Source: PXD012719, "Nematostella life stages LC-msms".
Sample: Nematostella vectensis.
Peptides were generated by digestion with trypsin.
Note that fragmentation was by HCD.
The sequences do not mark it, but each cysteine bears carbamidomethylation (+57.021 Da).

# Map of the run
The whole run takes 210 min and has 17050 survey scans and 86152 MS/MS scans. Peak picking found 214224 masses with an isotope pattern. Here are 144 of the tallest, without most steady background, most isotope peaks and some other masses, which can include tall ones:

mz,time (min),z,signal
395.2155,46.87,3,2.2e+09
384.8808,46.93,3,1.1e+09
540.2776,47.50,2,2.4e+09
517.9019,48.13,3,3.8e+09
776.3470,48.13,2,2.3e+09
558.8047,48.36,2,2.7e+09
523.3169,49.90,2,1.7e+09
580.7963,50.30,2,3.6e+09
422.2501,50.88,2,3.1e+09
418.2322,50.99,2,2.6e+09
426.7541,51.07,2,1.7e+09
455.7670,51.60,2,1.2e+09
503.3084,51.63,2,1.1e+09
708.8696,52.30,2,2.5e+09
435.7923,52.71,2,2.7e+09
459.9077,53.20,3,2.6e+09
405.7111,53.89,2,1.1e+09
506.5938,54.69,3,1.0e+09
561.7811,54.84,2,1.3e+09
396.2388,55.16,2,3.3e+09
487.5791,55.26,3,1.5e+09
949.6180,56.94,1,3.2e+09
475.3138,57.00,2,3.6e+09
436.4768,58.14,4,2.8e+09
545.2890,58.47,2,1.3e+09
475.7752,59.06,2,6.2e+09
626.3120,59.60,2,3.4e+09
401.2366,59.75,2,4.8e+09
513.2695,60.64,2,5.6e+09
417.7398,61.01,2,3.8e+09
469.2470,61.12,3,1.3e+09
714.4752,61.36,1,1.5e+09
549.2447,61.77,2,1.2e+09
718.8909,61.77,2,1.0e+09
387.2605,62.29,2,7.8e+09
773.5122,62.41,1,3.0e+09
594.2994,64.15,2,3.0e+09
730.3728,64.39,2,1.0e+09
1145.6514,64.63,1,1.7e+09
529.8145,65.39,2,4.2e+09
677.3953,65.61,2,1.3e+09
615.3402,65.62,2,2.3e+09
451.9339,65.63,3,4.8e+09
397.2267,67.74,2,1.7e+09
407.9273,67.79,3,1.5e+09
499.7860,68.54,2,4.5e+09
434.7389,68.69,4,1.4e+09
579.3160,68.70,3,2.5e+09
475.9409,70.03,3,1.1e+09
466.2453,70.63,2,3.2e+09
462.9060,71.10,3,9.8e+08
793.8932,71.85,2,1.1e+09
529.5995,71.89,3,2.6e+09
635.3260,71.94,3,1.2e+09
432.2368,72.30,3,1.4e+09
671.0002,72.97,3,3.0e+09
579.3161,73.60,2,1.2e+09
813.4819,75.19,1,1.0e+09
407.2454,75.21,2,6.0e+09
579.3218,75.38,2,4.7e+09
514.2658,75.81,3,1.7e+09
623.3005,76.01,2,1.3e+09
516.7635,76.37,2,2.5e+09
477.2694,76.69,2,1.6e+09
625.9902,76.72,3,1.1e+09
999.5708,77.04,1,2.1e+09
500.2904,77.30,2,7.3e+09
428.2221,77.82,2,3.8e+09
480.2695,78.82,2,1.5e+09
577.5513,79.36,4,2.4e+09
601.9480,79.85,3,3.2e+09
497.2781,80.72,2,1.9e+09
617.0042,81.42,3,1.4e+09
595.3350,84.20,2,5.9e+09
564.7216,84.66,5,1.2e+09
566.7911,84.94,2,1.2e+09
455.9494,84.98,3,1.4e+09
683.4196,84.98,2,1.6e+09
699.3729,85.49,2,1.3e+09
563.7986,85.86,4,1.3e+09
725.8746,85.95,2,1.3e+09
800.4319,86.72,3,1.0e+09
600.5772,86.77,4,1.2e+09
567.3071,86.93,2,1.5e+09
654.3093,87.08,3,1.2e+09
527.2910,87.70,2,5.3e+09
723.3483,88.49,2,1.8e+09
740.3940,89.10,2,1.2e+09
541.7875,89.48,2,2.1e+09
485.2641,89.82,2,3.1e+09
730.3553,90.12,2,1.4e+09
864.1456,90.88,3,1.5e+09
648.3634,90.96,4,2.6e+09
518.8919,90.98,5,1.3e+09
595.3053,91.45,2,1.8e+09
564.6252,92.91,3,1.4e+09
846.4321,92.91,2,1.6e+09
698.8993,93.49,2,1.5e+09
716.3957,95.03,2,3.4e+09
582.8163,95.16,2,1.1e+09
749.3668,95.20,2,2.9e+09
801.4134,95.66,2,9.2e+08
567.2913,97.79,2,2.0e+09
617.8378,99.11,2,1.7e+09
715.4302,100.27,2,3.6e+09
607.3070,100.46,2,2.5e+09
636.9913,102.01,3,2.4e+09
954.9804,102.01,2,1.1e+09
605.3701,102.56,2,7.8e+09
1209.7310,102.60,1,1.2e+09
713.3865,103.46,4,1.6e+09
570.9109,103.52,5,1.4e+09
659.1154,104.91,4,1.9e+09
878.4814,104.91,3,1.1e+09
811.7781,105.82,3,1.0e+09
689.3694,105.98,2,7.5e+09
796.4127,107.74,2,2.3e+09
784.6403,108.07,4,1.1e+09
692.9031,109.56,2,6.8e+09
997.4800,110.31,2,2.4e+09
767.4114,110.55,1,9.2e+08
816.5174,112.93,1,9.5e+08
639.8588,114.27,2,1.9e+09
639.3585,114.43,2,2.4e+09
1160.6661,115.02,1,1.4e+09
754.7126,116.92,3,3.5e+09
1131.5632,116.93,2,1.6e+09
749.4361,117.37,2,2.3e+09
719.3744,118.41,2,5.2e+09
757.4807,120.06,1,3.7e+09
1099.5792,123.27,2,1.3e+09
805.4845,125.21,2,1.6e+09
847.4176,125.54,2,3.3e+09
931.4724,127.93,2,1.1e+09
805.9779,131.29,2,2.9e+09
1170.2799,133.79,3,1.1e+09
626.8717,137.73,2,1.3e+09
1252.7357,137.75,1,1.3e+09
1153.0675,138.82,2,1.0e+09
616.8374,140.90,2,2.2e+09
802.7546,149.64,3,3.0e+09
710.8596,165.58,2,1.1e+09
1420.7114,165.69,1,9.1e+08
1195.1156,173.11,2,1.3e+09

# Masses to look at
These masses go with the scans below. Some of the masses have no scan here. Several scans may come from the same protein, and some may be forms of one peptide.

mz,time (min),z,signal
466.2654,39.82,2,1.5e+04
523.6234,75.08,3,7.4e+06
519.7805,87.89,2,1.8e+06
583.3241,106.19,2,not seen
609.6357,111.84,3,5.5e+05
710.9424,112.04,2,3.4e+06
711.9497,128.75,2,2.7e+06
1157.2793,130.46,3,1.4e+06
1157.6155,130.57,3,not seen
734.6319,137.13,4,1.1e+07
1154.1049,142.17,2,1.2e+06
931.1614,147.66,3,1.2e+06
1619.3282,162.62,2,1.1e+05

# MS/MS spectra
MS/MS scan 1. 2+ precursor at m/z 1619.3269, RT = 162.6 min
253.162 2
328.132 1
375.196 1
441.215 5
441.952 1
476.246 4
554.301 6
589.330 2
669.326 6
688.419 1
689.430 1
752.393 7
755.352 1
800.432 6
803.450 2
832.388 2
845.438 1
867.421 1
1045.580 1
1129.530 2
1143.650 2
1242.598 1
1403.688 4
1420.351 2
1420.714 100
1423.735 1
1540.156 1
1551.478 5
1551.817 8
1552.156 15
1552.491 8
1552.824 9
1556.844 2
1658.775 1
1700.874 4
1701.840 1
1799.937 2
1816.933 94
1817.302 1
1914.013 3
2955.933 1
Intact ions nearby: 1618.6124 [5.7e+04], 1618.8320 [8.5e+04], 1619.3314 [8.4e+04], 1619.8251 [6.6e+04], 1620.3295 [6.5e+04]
Proposed peptides: no reliable match

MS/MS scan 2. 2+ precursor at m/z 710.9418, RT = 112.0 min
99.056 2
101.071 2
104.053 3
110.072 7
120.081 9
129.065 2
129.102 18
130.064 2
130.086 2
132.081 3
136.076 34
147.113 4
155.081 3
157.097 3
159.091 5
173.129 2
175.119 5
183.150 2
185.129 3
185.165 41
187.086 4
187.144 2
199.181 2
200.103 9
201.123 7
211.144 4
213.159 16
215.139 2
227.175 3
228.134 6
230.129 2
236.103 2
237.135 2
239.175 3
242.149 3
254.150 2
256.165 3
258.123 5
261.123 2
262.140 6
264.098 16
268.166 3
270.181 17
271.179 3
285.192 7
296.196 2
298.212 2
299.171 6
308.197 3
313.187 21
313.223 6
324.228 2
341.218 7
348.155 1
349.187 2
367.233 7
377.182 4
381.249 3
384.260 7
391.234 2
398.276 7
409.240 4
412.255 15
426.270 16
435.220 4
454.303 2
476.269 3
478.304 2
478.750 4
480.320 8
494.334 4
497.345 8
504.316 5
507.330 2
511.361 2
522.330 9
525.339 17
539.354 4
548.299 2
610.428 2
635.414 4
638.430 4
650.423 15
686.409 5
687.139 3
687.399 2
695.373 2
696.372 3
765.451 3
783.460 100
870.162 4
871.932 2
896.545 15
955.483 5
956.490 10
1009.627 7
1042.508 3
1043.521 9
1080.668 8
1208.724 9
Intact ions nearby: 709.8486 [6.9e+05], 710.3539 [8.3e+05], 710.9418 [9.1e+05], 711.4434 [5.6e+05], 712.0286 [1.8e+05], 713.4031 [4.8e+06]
Proposed peptides:
- LVGAALIPPLTIKD, 99%
Source protein: NADH dehydrogenase [ubiquinone] 1 alpha subcomplex assembly factor 3 (NEMVEDRAFT_v1g212760, A7SIF4)
Peaks accounted for:
101.071 → internal GA-28
129.065 → internal GA
129.102 → internal VG-28
157.097 → internal VG
183.150 → internal IP-28
185.129 → internal AL
185.165 → a2
187.144 → internal LT-28
199.181 → internal LI-28
200.103 → internal GAA
211.144 → internal IP
213.159 → b2
215.139 → internal LT
227.175 → internal LI
228.134 → internal VGA
256.165 → internal AAL
262.140 → y2
270.181 → b3
298.212 → internal ALI
299.171 → internal VGAA
308.197 → internal IPP
313.187 → internal GAAL
313.223 → a4
324.228 → internal LIP
341.218 → b4
384.260 → a5
412.255 → b5
476.269 → y4
497.345 → a6
507.330 → b6-18
522.330 → internal PPLTI
525.339 → b6
610.428 → a7
635.414 → b13-18^2
638.430 → b7
650.423 → internal PPLTIK
686.409 → y6
765.451 → y7-18
783.460 → y7
896.545 → y8
1009.627 → y9
1080.668 → y10
1208.724 → y12

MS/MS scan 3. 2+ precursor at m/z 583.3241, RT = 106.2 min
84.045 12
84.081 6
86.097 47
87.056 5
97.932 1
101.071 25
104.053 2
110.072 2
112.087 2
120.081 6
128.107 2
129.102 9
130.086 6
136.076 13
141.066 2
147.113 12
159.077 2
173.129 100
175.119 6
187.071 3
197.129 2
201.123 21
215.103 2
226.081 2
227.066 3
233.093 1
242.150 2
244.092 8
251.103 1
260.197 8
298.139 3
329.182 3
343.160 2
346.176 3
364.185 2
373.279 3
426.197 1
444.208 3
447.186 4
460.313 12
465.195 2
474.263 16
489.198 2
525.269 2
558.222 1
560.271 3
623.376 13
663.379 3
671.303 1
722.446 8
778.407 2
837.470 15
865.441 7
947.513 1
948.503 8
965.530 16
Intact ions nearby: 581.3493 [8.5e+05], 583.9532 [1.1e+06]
Proposed peptides:
- SLQDVYSLLK, 99%
Source protein: Uncharacterized protein (NEMVEDRAFT_v1g238114, A7RGN8)
Peaks accounted for:
84.045 → Imm-Q-17
84.081 → Imm-K-17
86.097 → Imm-L/I
101.071 → Imm-Q
129.102 → y1-18
130.086 → y1-17
136.076 → Imm-Y
147.113 → y1
173.129 → a2
201.123 → b2
215.103 → internal DV
233.093 → internal YS-18
242.150 → internal LQ
244.092 → internal QD
251.103 → internal YS
260.197 → y2
329.182 → b3
343.160 → internal QDV
346.176 → internal YSL-18
364.185 → internal YSL
373.279 → y3
426.197 → b4-18
444.208 → b4
460.313 → y4
465.195 → internal DVYS
474.263 → y8-18^2
525.269 → b5-18
623.376 → y5
722.446 → y6
837.470 → y7
947.513 → y8-18
948.503 → y8-17
965.530 → y8

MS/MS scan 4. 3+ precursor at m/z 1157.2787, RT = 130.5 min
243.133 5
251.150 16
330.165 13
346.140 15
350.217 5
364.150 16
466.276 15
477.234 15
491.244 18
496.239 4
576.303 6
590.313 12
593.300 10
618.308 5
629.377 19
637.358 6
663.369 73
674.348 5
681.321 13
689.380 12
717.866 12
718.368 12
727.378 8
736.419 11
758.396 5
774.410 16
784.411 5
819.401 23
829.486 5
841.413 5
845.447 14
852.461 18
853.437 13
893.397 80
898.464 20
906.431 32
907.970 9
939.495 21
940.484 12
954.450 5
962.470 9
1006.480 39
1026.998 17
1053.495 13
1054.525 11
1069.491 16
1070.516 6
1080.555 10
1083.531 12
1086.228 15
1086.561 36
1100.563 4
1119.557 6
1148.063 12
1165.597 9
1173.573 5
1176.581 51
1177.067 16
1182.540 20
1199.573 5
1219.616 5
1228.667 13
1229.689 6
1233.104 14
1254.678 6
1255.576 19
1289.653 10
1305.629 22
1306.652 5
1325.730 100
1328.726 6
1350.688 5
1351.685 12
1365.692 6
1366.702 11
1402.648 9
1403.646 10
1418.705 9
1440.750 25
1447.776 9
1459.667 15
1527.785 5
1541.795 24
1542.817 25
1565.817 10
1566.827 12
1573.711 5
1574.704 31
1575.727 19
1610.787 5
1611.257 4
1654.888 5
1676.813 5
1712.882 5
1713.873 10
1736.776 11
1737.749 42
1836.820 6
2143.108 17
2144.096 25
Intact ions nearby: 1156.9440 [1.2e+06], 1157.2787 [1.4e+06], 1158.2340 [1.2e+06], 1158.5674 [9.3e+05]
Proposed peptides:
- VQRPEEISPESLSLFTLTDPPTEIVVVGTGEK with an M+2 precursor, 99%
Source protein: NADH dehydrogenase [ubiquinone] 1 alpha subcomplex assembly factor 3 (NEMVEDRAFT_v1g212760, A7SIF4)
Peaks accounted for:
330.165 → internal EIS
491.244 → y5
590.313 → y6
593.300 → b5-17
618.308 → b11-17^2
637.358 → internal PPTEIV
663.369 → y13^2
674.348 → b12-18^2
689.380 → y7
717.866 → b13-18^2
718.368 → b13-17^2
774.410 → b14-18^2
852.461 → b7
898.464 → b16-18^2
939.495 → b8
1165.597 → b10
1219.616 → b22^2
1228.667 → y12
1325.730 → y13
1365.692 → b12
1366.702 → b12+i
1440.750 → y14
1541.795 → y15
1542.817 → y29^2
1565.817 → b14
1566.827 → b14+i
1654.888 → y16
1712.882 → b15
1713.873 → b15+i
2143.108 → b19
2144.096 → b19+i

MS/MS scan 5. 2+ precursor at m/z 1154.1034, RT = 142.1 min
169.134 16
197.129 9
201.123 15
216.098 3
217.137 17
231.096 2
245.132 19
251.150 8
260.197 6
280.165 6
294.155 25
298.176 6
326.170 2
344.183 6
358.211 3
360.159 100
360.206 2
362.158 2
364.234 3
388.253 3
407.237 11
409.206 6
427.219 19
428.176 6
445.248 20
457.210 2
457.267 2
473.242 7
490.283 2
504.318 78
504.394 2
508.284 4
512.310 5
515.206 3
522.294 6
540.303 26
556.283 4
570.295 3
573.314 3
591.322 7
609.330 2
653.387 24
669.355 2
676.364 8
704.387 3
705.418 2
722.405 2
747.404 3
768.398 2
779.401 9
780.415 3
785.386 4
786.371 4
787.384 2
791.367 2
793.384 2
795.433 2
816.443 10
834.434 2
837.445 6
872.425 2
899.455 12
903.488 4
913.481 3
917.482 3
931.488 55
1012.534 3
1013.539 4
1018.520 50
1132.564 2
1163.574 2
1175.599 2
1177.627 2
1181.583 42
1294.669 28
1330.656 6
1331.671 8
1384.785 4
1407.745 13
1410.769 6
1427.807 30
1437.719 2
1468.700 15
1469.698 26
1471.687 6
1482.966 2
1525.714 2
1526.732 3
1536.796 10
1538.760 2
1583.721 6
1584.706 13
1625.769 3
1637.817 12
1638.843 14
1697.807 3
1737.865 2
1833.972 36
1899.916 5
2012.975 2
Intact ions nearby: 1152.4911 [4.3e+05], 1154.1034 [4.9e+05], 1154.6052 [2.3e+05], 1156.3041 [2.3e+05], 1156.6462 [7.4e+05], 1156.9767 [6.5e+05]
Proposed peptides:
- LMDIPVTEILYSPSAGDPFLK with an M+1 precursor, 99%
Source protein: Uncharacterized protein (NEMVEDRAFT_v1g238114, A7RGN8)
Peaks accounted for:
169.134 → internal PV-28
197.129 → internal PV
201.123 → internal VT
216.098 → internal SAG
217.137 → a2
231.096 → internal TE
245.132 → b2
260.197 → y2
280.165 → internal PVT-18
298.176 → internal PVT
326.170 → internal DIP
344.183 → internal TEI
358.211 → internal PFL
360.159 → b3
427.219 → internal PVTE
428.176 → internal PSAGD
445.248 → a4
457.210 → internal MDIP
457.267 → internal TEIL
473.242 → b4
504.318 → y4
540.303 → internal PVTEI
570.295 → b5
653.387 → internal PVTEIL
676.364 → y6
747.404 → y7
834.434 → y8
899.455 → b8
913.481 → y9-18
917.482 → y17^2
931.488 → y9
1012.534 → b9
1013.539 → b9+i
1018.520 → y10
1163.574 → y11-18
1181.583 → y11
1294.669 → y12
1407.745 → y13
1536.796 → y14
1833.972 → y17

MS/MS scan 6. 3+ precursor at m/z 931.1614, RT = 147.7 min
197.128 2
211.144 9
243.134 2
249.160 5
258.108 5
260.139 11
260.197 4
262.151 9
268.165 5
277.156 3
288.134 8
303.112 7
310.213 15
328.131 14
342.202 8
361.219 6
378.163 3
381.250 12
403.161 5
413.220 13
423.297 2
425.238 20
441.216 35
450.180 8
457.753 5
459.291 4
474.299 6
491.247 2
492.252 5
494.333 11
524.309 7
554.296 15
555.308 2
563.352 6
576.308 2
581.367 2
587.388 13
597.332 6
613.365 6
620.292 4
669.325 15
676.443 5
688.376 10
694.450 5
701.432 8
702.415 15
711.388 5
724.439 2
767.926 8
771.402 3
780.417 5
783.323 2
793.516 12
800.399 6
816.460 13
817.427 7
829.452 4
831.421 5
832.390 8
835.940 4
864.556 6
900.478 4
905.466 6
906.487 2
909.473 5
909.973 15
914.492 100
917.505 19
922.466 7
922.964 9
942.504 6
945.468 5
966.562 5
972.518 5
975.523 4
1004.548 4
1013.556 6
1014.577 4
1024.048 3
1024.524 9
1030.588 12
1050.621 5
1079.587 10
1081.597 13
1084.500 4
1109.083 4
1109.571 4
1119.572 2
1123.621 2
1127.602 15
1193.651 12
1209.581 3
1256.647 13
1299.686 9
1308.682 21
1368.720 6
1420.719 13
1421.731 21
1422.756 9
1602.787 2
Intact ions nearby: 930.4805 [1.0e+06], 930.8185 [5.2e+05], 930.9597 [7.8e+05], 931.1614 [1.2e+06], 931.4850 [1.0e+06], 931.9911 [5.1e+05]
Proposed peptides:
- APVLISLVAGEAADN[+0.9840]LENVPDDIIVSR, 65%
- APVLISLVAGEAADNLENVPDDIIVSR with an M+1 precursor, 25%
Source protein: SWIRM domain-containing protein (NEMVEDRAFT_v1g105193, A7S5A0)
Fragments explained for the first candidate:
258.108 → internal AGE
262.151 → y2
268.165 → b3
310.213 → internal PVL
342.202 → internal DII
361.219 → y3
381.250 → b4
423.297 → internal PVLI
457.753 → y8^2
474.299 → y4
494.333 → b5
555.308 → y10-18^2
563.352 → b6-18
581.367 → b6
587.388 → y5
676.443 → b7-18
694.450 → b7
702.415 → y6
793.516 → b8
800.399 → y14^2
864.556 → b9
914.492 → y8
1013.556 → y9
1050.621 → b11
1127.602 → y10
1256.647 → y11
1422.756 → b15

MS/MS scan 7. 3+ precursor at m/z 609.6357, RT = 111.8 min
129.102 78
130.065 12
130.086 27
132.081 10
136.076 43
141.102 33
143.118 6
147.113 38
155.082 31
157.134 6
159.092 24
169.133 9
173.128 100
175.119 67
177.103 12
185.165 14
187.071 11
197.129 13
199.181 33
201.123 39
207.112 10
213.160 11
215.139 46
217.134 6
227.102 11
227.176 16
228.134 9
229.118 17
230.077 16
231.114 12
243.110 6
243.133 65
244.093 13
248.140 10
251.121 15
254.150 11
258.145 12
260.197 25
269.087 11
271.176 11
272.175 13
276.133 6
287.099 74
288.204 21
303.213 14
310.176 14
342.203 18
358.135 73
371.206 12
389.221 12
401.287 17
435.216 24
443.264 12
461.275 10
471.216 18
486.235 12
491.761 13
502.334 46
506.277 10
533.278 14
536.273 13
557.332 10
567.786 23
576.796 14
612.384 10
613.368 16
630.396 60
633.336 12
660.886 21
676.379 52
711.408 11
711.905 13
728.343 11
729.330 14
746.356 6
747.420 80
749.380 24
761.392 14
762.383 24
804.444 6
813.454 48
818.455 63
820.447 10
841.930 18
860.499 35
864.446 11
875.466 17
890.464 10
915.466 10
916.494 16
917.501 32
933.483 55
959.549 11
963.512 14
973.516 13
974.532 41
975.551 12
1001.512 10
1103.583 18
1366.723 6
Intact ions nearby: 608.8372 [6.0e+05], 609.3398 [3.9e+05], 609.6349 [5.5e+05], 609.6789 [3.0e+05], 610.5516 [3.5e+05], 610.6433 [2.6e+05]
Proposed peptides:
- QFIDQNFDGMQTLIR with an M+1 precursor, 99%
Source protein: Calcium-transporting ATPase (NEMVEDRAFT_v1g166010, A7S3H9)
Peaks accounted for:
175.119 → y1
248.140 → a2
271.176 → y2-17
276.133 → b2
288.204 → y2
358.135 → internal DQN
371.206 → b3-18
389.221 → b3
401.287 → y3
486.235 → b4-18
502.334 → y4
612.384 → y5-18
613.368 → y5-17
630.396 → y5
728.343 → b6-18
729.330 → b6-17
746.356 → b6
818.455 → y7
915.466 → y8-18
933.483 → y8

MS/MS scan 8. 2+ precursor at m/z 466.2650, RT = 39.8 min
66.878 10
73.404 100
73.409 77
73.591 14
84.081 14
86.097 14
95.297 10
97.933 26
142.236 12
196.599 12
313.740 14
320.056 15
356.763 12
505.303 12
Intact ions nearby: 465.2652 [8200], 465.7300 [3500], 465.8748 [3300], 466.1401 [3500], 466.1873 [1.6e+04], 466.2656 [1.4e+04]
Proposed peptides:
- NLQATGLSK, 60%
Source protein: VWFA domain-containing protein (NEMVEDRAFT_v1g10278, A7SQG0), if the peptide is right
Peaks accounted for:
84.081 → Imm-K-17
86.097 → Imm-L/I
505.303 → y5

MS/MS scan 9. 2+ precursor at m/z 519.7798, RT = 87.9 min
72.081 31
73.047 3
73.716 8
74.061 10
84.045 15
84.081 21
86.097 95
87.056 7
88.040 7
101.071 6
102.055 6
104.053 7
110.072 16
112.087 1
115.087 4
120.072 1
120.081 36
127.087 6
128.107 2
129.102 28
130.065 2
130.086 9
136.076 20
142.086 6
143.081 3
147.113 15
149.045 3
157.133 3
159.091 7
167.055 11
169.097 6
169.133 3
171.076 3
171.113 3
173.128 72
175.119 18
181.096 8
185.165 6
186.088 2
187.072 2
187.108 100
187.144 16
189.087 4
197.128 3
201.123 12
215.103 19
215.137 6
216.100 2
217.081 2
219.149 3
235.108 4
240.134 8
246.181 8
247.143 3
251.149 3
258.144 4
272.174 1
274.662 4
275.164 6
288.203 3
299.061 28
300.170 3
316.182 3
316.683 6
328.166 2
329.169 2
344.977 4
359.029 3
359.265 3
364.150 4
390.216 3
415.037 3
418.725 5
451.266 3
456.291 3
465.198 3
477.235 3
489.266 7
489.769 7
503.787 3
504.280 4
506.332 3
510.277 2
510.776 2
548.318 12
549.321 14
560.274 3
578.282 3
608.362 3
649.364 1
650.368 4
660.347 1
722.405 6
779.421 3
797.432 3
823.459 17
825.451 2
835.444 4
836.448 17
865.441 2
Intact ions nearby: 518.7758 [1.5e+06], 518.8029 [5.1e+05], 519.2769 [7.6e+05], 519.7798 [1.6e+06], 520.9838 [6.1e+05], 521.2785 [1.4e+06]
Proposed peptides:
- DVTSEFLVK with an M+1 precursor, 80%
Source protein: SWIRM domain-containing protein (NEMVEDRAFT_v1g105193, A7S5A0), if the peptide is right
Peaks accounted for:
72.081 → Imm-V
74.061 → Imm-T
84.045 → Imm-E-18
84.081 → Imm-K-17
86.097 → Imm-L/I
88.040 → a1
102.055 → Imm-E
120.081 → Imm-F
129.102 → y1-18
130.086 → y1-17
147.113 → y1
187.108 → a2
215.103 → b2
246.181 → y2
359.265 → y3
364.150 → internal SEF
465.198 → internal TSEF
477.235 → internal SEFL
506.332 → y4
510.277 → precursor-18^2
510.776 → precursor-18^2+i
722.405 → y6
823.459 → y7

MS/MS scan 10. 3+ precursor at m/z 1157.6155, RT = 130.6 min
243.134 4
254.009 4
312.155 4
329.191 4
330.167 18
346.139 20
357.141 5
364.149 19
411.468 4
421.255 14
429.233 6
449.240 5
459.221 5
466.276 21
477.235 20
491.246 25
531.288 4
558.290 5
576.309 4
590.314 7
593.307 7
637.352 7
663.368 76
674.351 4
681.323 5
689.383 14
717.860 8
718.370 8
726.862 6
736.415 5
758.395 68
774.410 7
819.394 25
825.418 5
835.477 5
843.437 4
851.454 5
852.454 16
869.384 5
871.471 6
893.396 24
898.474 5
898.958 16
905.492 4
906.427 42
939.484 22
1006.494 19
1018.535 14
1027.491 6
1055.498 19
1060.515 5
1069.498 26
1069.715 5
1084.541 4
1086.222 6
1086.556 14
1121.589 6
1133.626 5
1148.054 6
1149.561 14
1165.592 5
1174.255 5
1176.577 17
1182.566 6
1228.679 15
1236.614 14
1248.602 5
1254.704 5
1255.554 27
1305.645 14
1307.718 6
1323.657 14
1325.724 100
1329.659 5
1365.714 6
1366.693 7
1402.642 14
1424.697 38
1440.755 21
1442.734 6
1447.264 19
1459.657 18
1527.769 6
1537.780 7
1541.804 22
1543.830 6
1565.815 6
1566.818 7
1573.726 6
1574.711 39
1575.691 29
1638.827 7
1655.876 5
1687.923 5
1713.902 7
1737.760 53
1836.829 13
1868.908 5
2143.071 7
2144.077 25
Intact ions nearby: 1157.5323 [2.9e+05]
Proposed peptides:
- VQRPEEISPESLSLFTLTDPPTEIVVVGTGEK with an M+3 precursor, 90%
Source protein: NADH dehydrogenase [ubiquinone] 1 alpha subcomplex assembly factor 3 (NEMVEDRAFT_v1g212760, A7SIF4)
Peaks accounted for:
312.155 → internal EIS-18
330.167 → internal EIS
449.240 → internal SLFT
491.246 → y5
590.314 → y6
593.307 → b5-17
637.352 → internal PPTEIV
663.368 → y13^2
674.351 → b12-18^2
689.383 → y7
717.860 → b13-18^2
726.862 → b13^2
774.410 → b14-18^2
852.454 → b7
898.474 → b16-18^2
898.958 → b16-17^2
939.484 → b8
1018.535 → b9-18
1165.592 → b10
1228.679 → y12
1307.718 → y13-18
1325.724 → y13
1365.714 → b12
1440.755 → y14
1541.804 → y15
1565.815 → b14
1566.818 → b14+i
2143.071 → b19
2144.077 → b19+i

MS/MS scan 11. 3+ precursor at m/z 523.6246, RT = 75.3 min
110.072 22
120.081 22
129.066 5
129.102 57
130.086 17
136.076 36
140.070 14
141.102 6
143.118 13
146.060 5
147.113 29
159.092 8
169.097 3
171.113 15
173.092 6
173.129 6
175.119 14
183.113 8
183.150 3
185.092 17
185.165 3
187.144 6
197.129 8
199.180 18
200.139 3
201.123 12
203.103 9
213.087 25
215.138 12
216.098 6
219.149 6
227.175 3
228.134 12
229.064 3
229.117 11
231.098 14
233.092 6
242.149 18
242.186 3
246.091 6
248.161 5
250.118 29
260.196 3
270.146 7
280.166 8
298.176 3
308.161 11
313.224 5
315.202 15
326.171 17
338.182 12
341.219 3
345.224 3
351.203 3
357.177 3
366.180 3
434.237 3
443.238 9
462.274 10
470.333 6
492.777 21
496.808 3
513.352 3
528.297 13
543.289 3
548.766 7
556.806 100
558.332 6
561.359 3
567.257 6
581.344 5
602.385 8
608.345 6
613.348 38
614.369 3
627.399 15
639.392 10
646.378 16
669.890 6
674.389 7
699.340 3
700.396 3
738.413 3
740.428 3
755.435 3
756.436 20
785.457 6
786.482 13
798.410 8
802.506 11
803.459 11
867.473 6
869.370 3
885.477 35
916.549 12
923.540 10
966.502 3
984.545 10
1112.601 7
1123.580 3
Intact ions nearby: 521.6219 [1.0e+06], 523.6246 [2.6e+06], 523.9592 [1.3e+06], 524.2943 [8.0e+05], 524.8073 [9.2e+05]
Proposed peptides:
- EITIAAKCRGPGPAK, 40%
- NYPATVHGALLSGLR, 25%
Fragments explained for the first candidate:
129.102 → y1-18
130.086 → y1-17
147.113 → y1
200.139 → y2-18
201.123 → y2-17
215.138 → a2
298.176 → y3-17
315.202 → y3
326.171 → b3-18
528.297 → b5
556.806 → y11^2
613.348 → y12^2
1112.601 → y11

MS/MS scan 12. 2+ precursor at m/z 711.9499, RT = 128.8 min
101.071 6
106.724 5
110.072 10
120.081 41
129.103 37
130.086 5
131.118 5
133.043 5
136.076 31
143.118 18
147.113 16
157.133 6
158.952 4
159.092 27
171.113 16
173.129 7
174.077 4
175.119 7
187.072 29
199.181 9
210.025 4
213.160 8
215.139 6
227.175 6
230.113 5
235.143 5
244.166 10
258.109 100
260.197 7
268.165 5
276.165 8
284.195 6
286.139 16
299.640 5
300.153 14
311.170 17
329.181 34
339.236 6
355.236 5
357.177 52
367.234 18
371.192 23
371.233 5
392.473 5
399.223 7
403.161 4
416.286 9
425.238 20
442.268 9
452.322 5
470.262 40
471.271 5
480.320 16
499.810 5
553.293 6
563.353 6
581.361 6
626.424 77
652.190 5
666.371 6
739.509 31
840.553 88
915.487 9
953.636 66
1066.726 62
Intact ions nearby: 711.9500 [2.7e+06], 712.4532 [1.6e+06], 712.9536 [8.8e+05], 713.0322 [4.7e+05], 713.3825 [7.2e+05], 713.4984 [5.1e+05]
Proposed peptides:
- ADAVLITLPLGVLK, 99%
Source protein: SWIRM domain-containing protein (NEMVEDRAFT_v1g105193, A7S5A0)
Peaks accounted for:
129.103 → y1-18
130.086 → y1-17
143.118 → internal AV-28
147.113 → y1
171.113 → internal AV
187.072 → b2
199.181 → internal LI-28
213.160 → internal VL
215.139 → internal IT
227.175 → internal LI
230.113 → a3
258.109 → b3
260.197 → y2
268.165 → internal PLG
284.195 → internal AVL
286.139 → internal DAV
329.181 → a4
357.177 → b4
367.234 → internal PLGV
399.223 → internal DAVL
416.286 → y4
442.268 → a5
470.262 → b5
480.320 → internal PLGVL
626.424 → y6
739.509 → y7
840.553 → y8
953.636 → y9
1066.726 → y10

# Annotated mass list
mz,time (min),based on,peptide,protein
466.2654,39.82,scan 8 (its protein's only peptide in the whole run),NLQATGLSK (uncertain),"VWFA domain-containing protein (A7SQG0), if the peptide is right (rests on one peptide)"
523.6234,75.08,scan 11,EITIAAKCRGPGPAK (only a guess),-
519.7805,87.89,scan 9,DVTSEFLVK with an M+1 precursor (uncertain),"SWIRM domain-containing protein (A7S5A0), if the peptide is right"
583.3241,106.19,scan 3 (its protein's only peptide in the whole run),SLQDVYSLLK,Uncharacterized protein (A7RGN8) (rests on one peptide)
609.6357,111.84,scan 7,QFIDQNFDGMQTLIR with an M+1 precursor,Calcium-transporting ATPase (A7S3H9)
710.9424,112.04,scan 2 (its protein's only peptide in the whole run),LVGAALIPPLTIKD,NADH dehydrogenase [ubiquinone] 1 alpha subcomplex assembly factor 3 (A7SIF4) (rests on one peptide)
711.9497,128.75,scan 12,ADAVLITLPLGVLK,SWIRM domain-containing protein (A7S5A0)
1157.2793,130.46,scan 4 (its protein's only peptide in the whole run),VQRPEEISPESLSLFTLTDPPTEIVVVGTGEK with an M+2 precursor,NADH dehydrogenase [ubiquinone] 1 alpha subcomplex assembly factor 3 (A7SIF4) (rests on one peptide)
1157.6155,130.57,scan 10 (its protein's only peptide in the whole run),VQRPEEISPESLSLFTLTDPPTEIVVVGTGEK with an M+3 precursor,NADH dehydrogenase [ubiquinone] 1 alpha subcomplex assembly factor 3 (A7SIF4) (rests on one peptide)
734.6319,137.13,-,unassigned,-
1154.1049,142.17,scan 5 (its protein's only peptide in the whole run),LMDIPVTEILYSPSAGDPFLK with an M+1 precursor,Uncharacterized protein (A7RGN8) (rests on one peptide)
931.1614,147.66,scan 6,APVLISLVAGEAADN[+0.9840]LENVPDDIIVSR (uncertain),SWIRM domain-containing protein (A7S5A0)
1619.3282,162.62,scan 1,unassigned,-

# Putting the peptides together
- Scans 2, 4 and 10: 2 peptides of NADH dehydrogenase [ubiquinone] 1 alpha subcomplex assembly factor 3 (NEMVEDRAFT_v1g212760, A7SIF4). These scans cover residues 84-115 and 155-168 of its 168 residues.
- Scans 3 and 5: 2 peptides of Uncharacterized protein (NEMVEDRAFT_v1g238114, A7RGN8). These scans cover residues 132-152 and 278-287 of its 339 residues.
- Scans 6 and 12: 2 peptides of SWIRM domain-containing protein (NEMVEDRAFT_v1g105193, A7S5A0). These scans cover residues 507-520 and 589-615 of its 741 residues. Scan 9 may belong here too.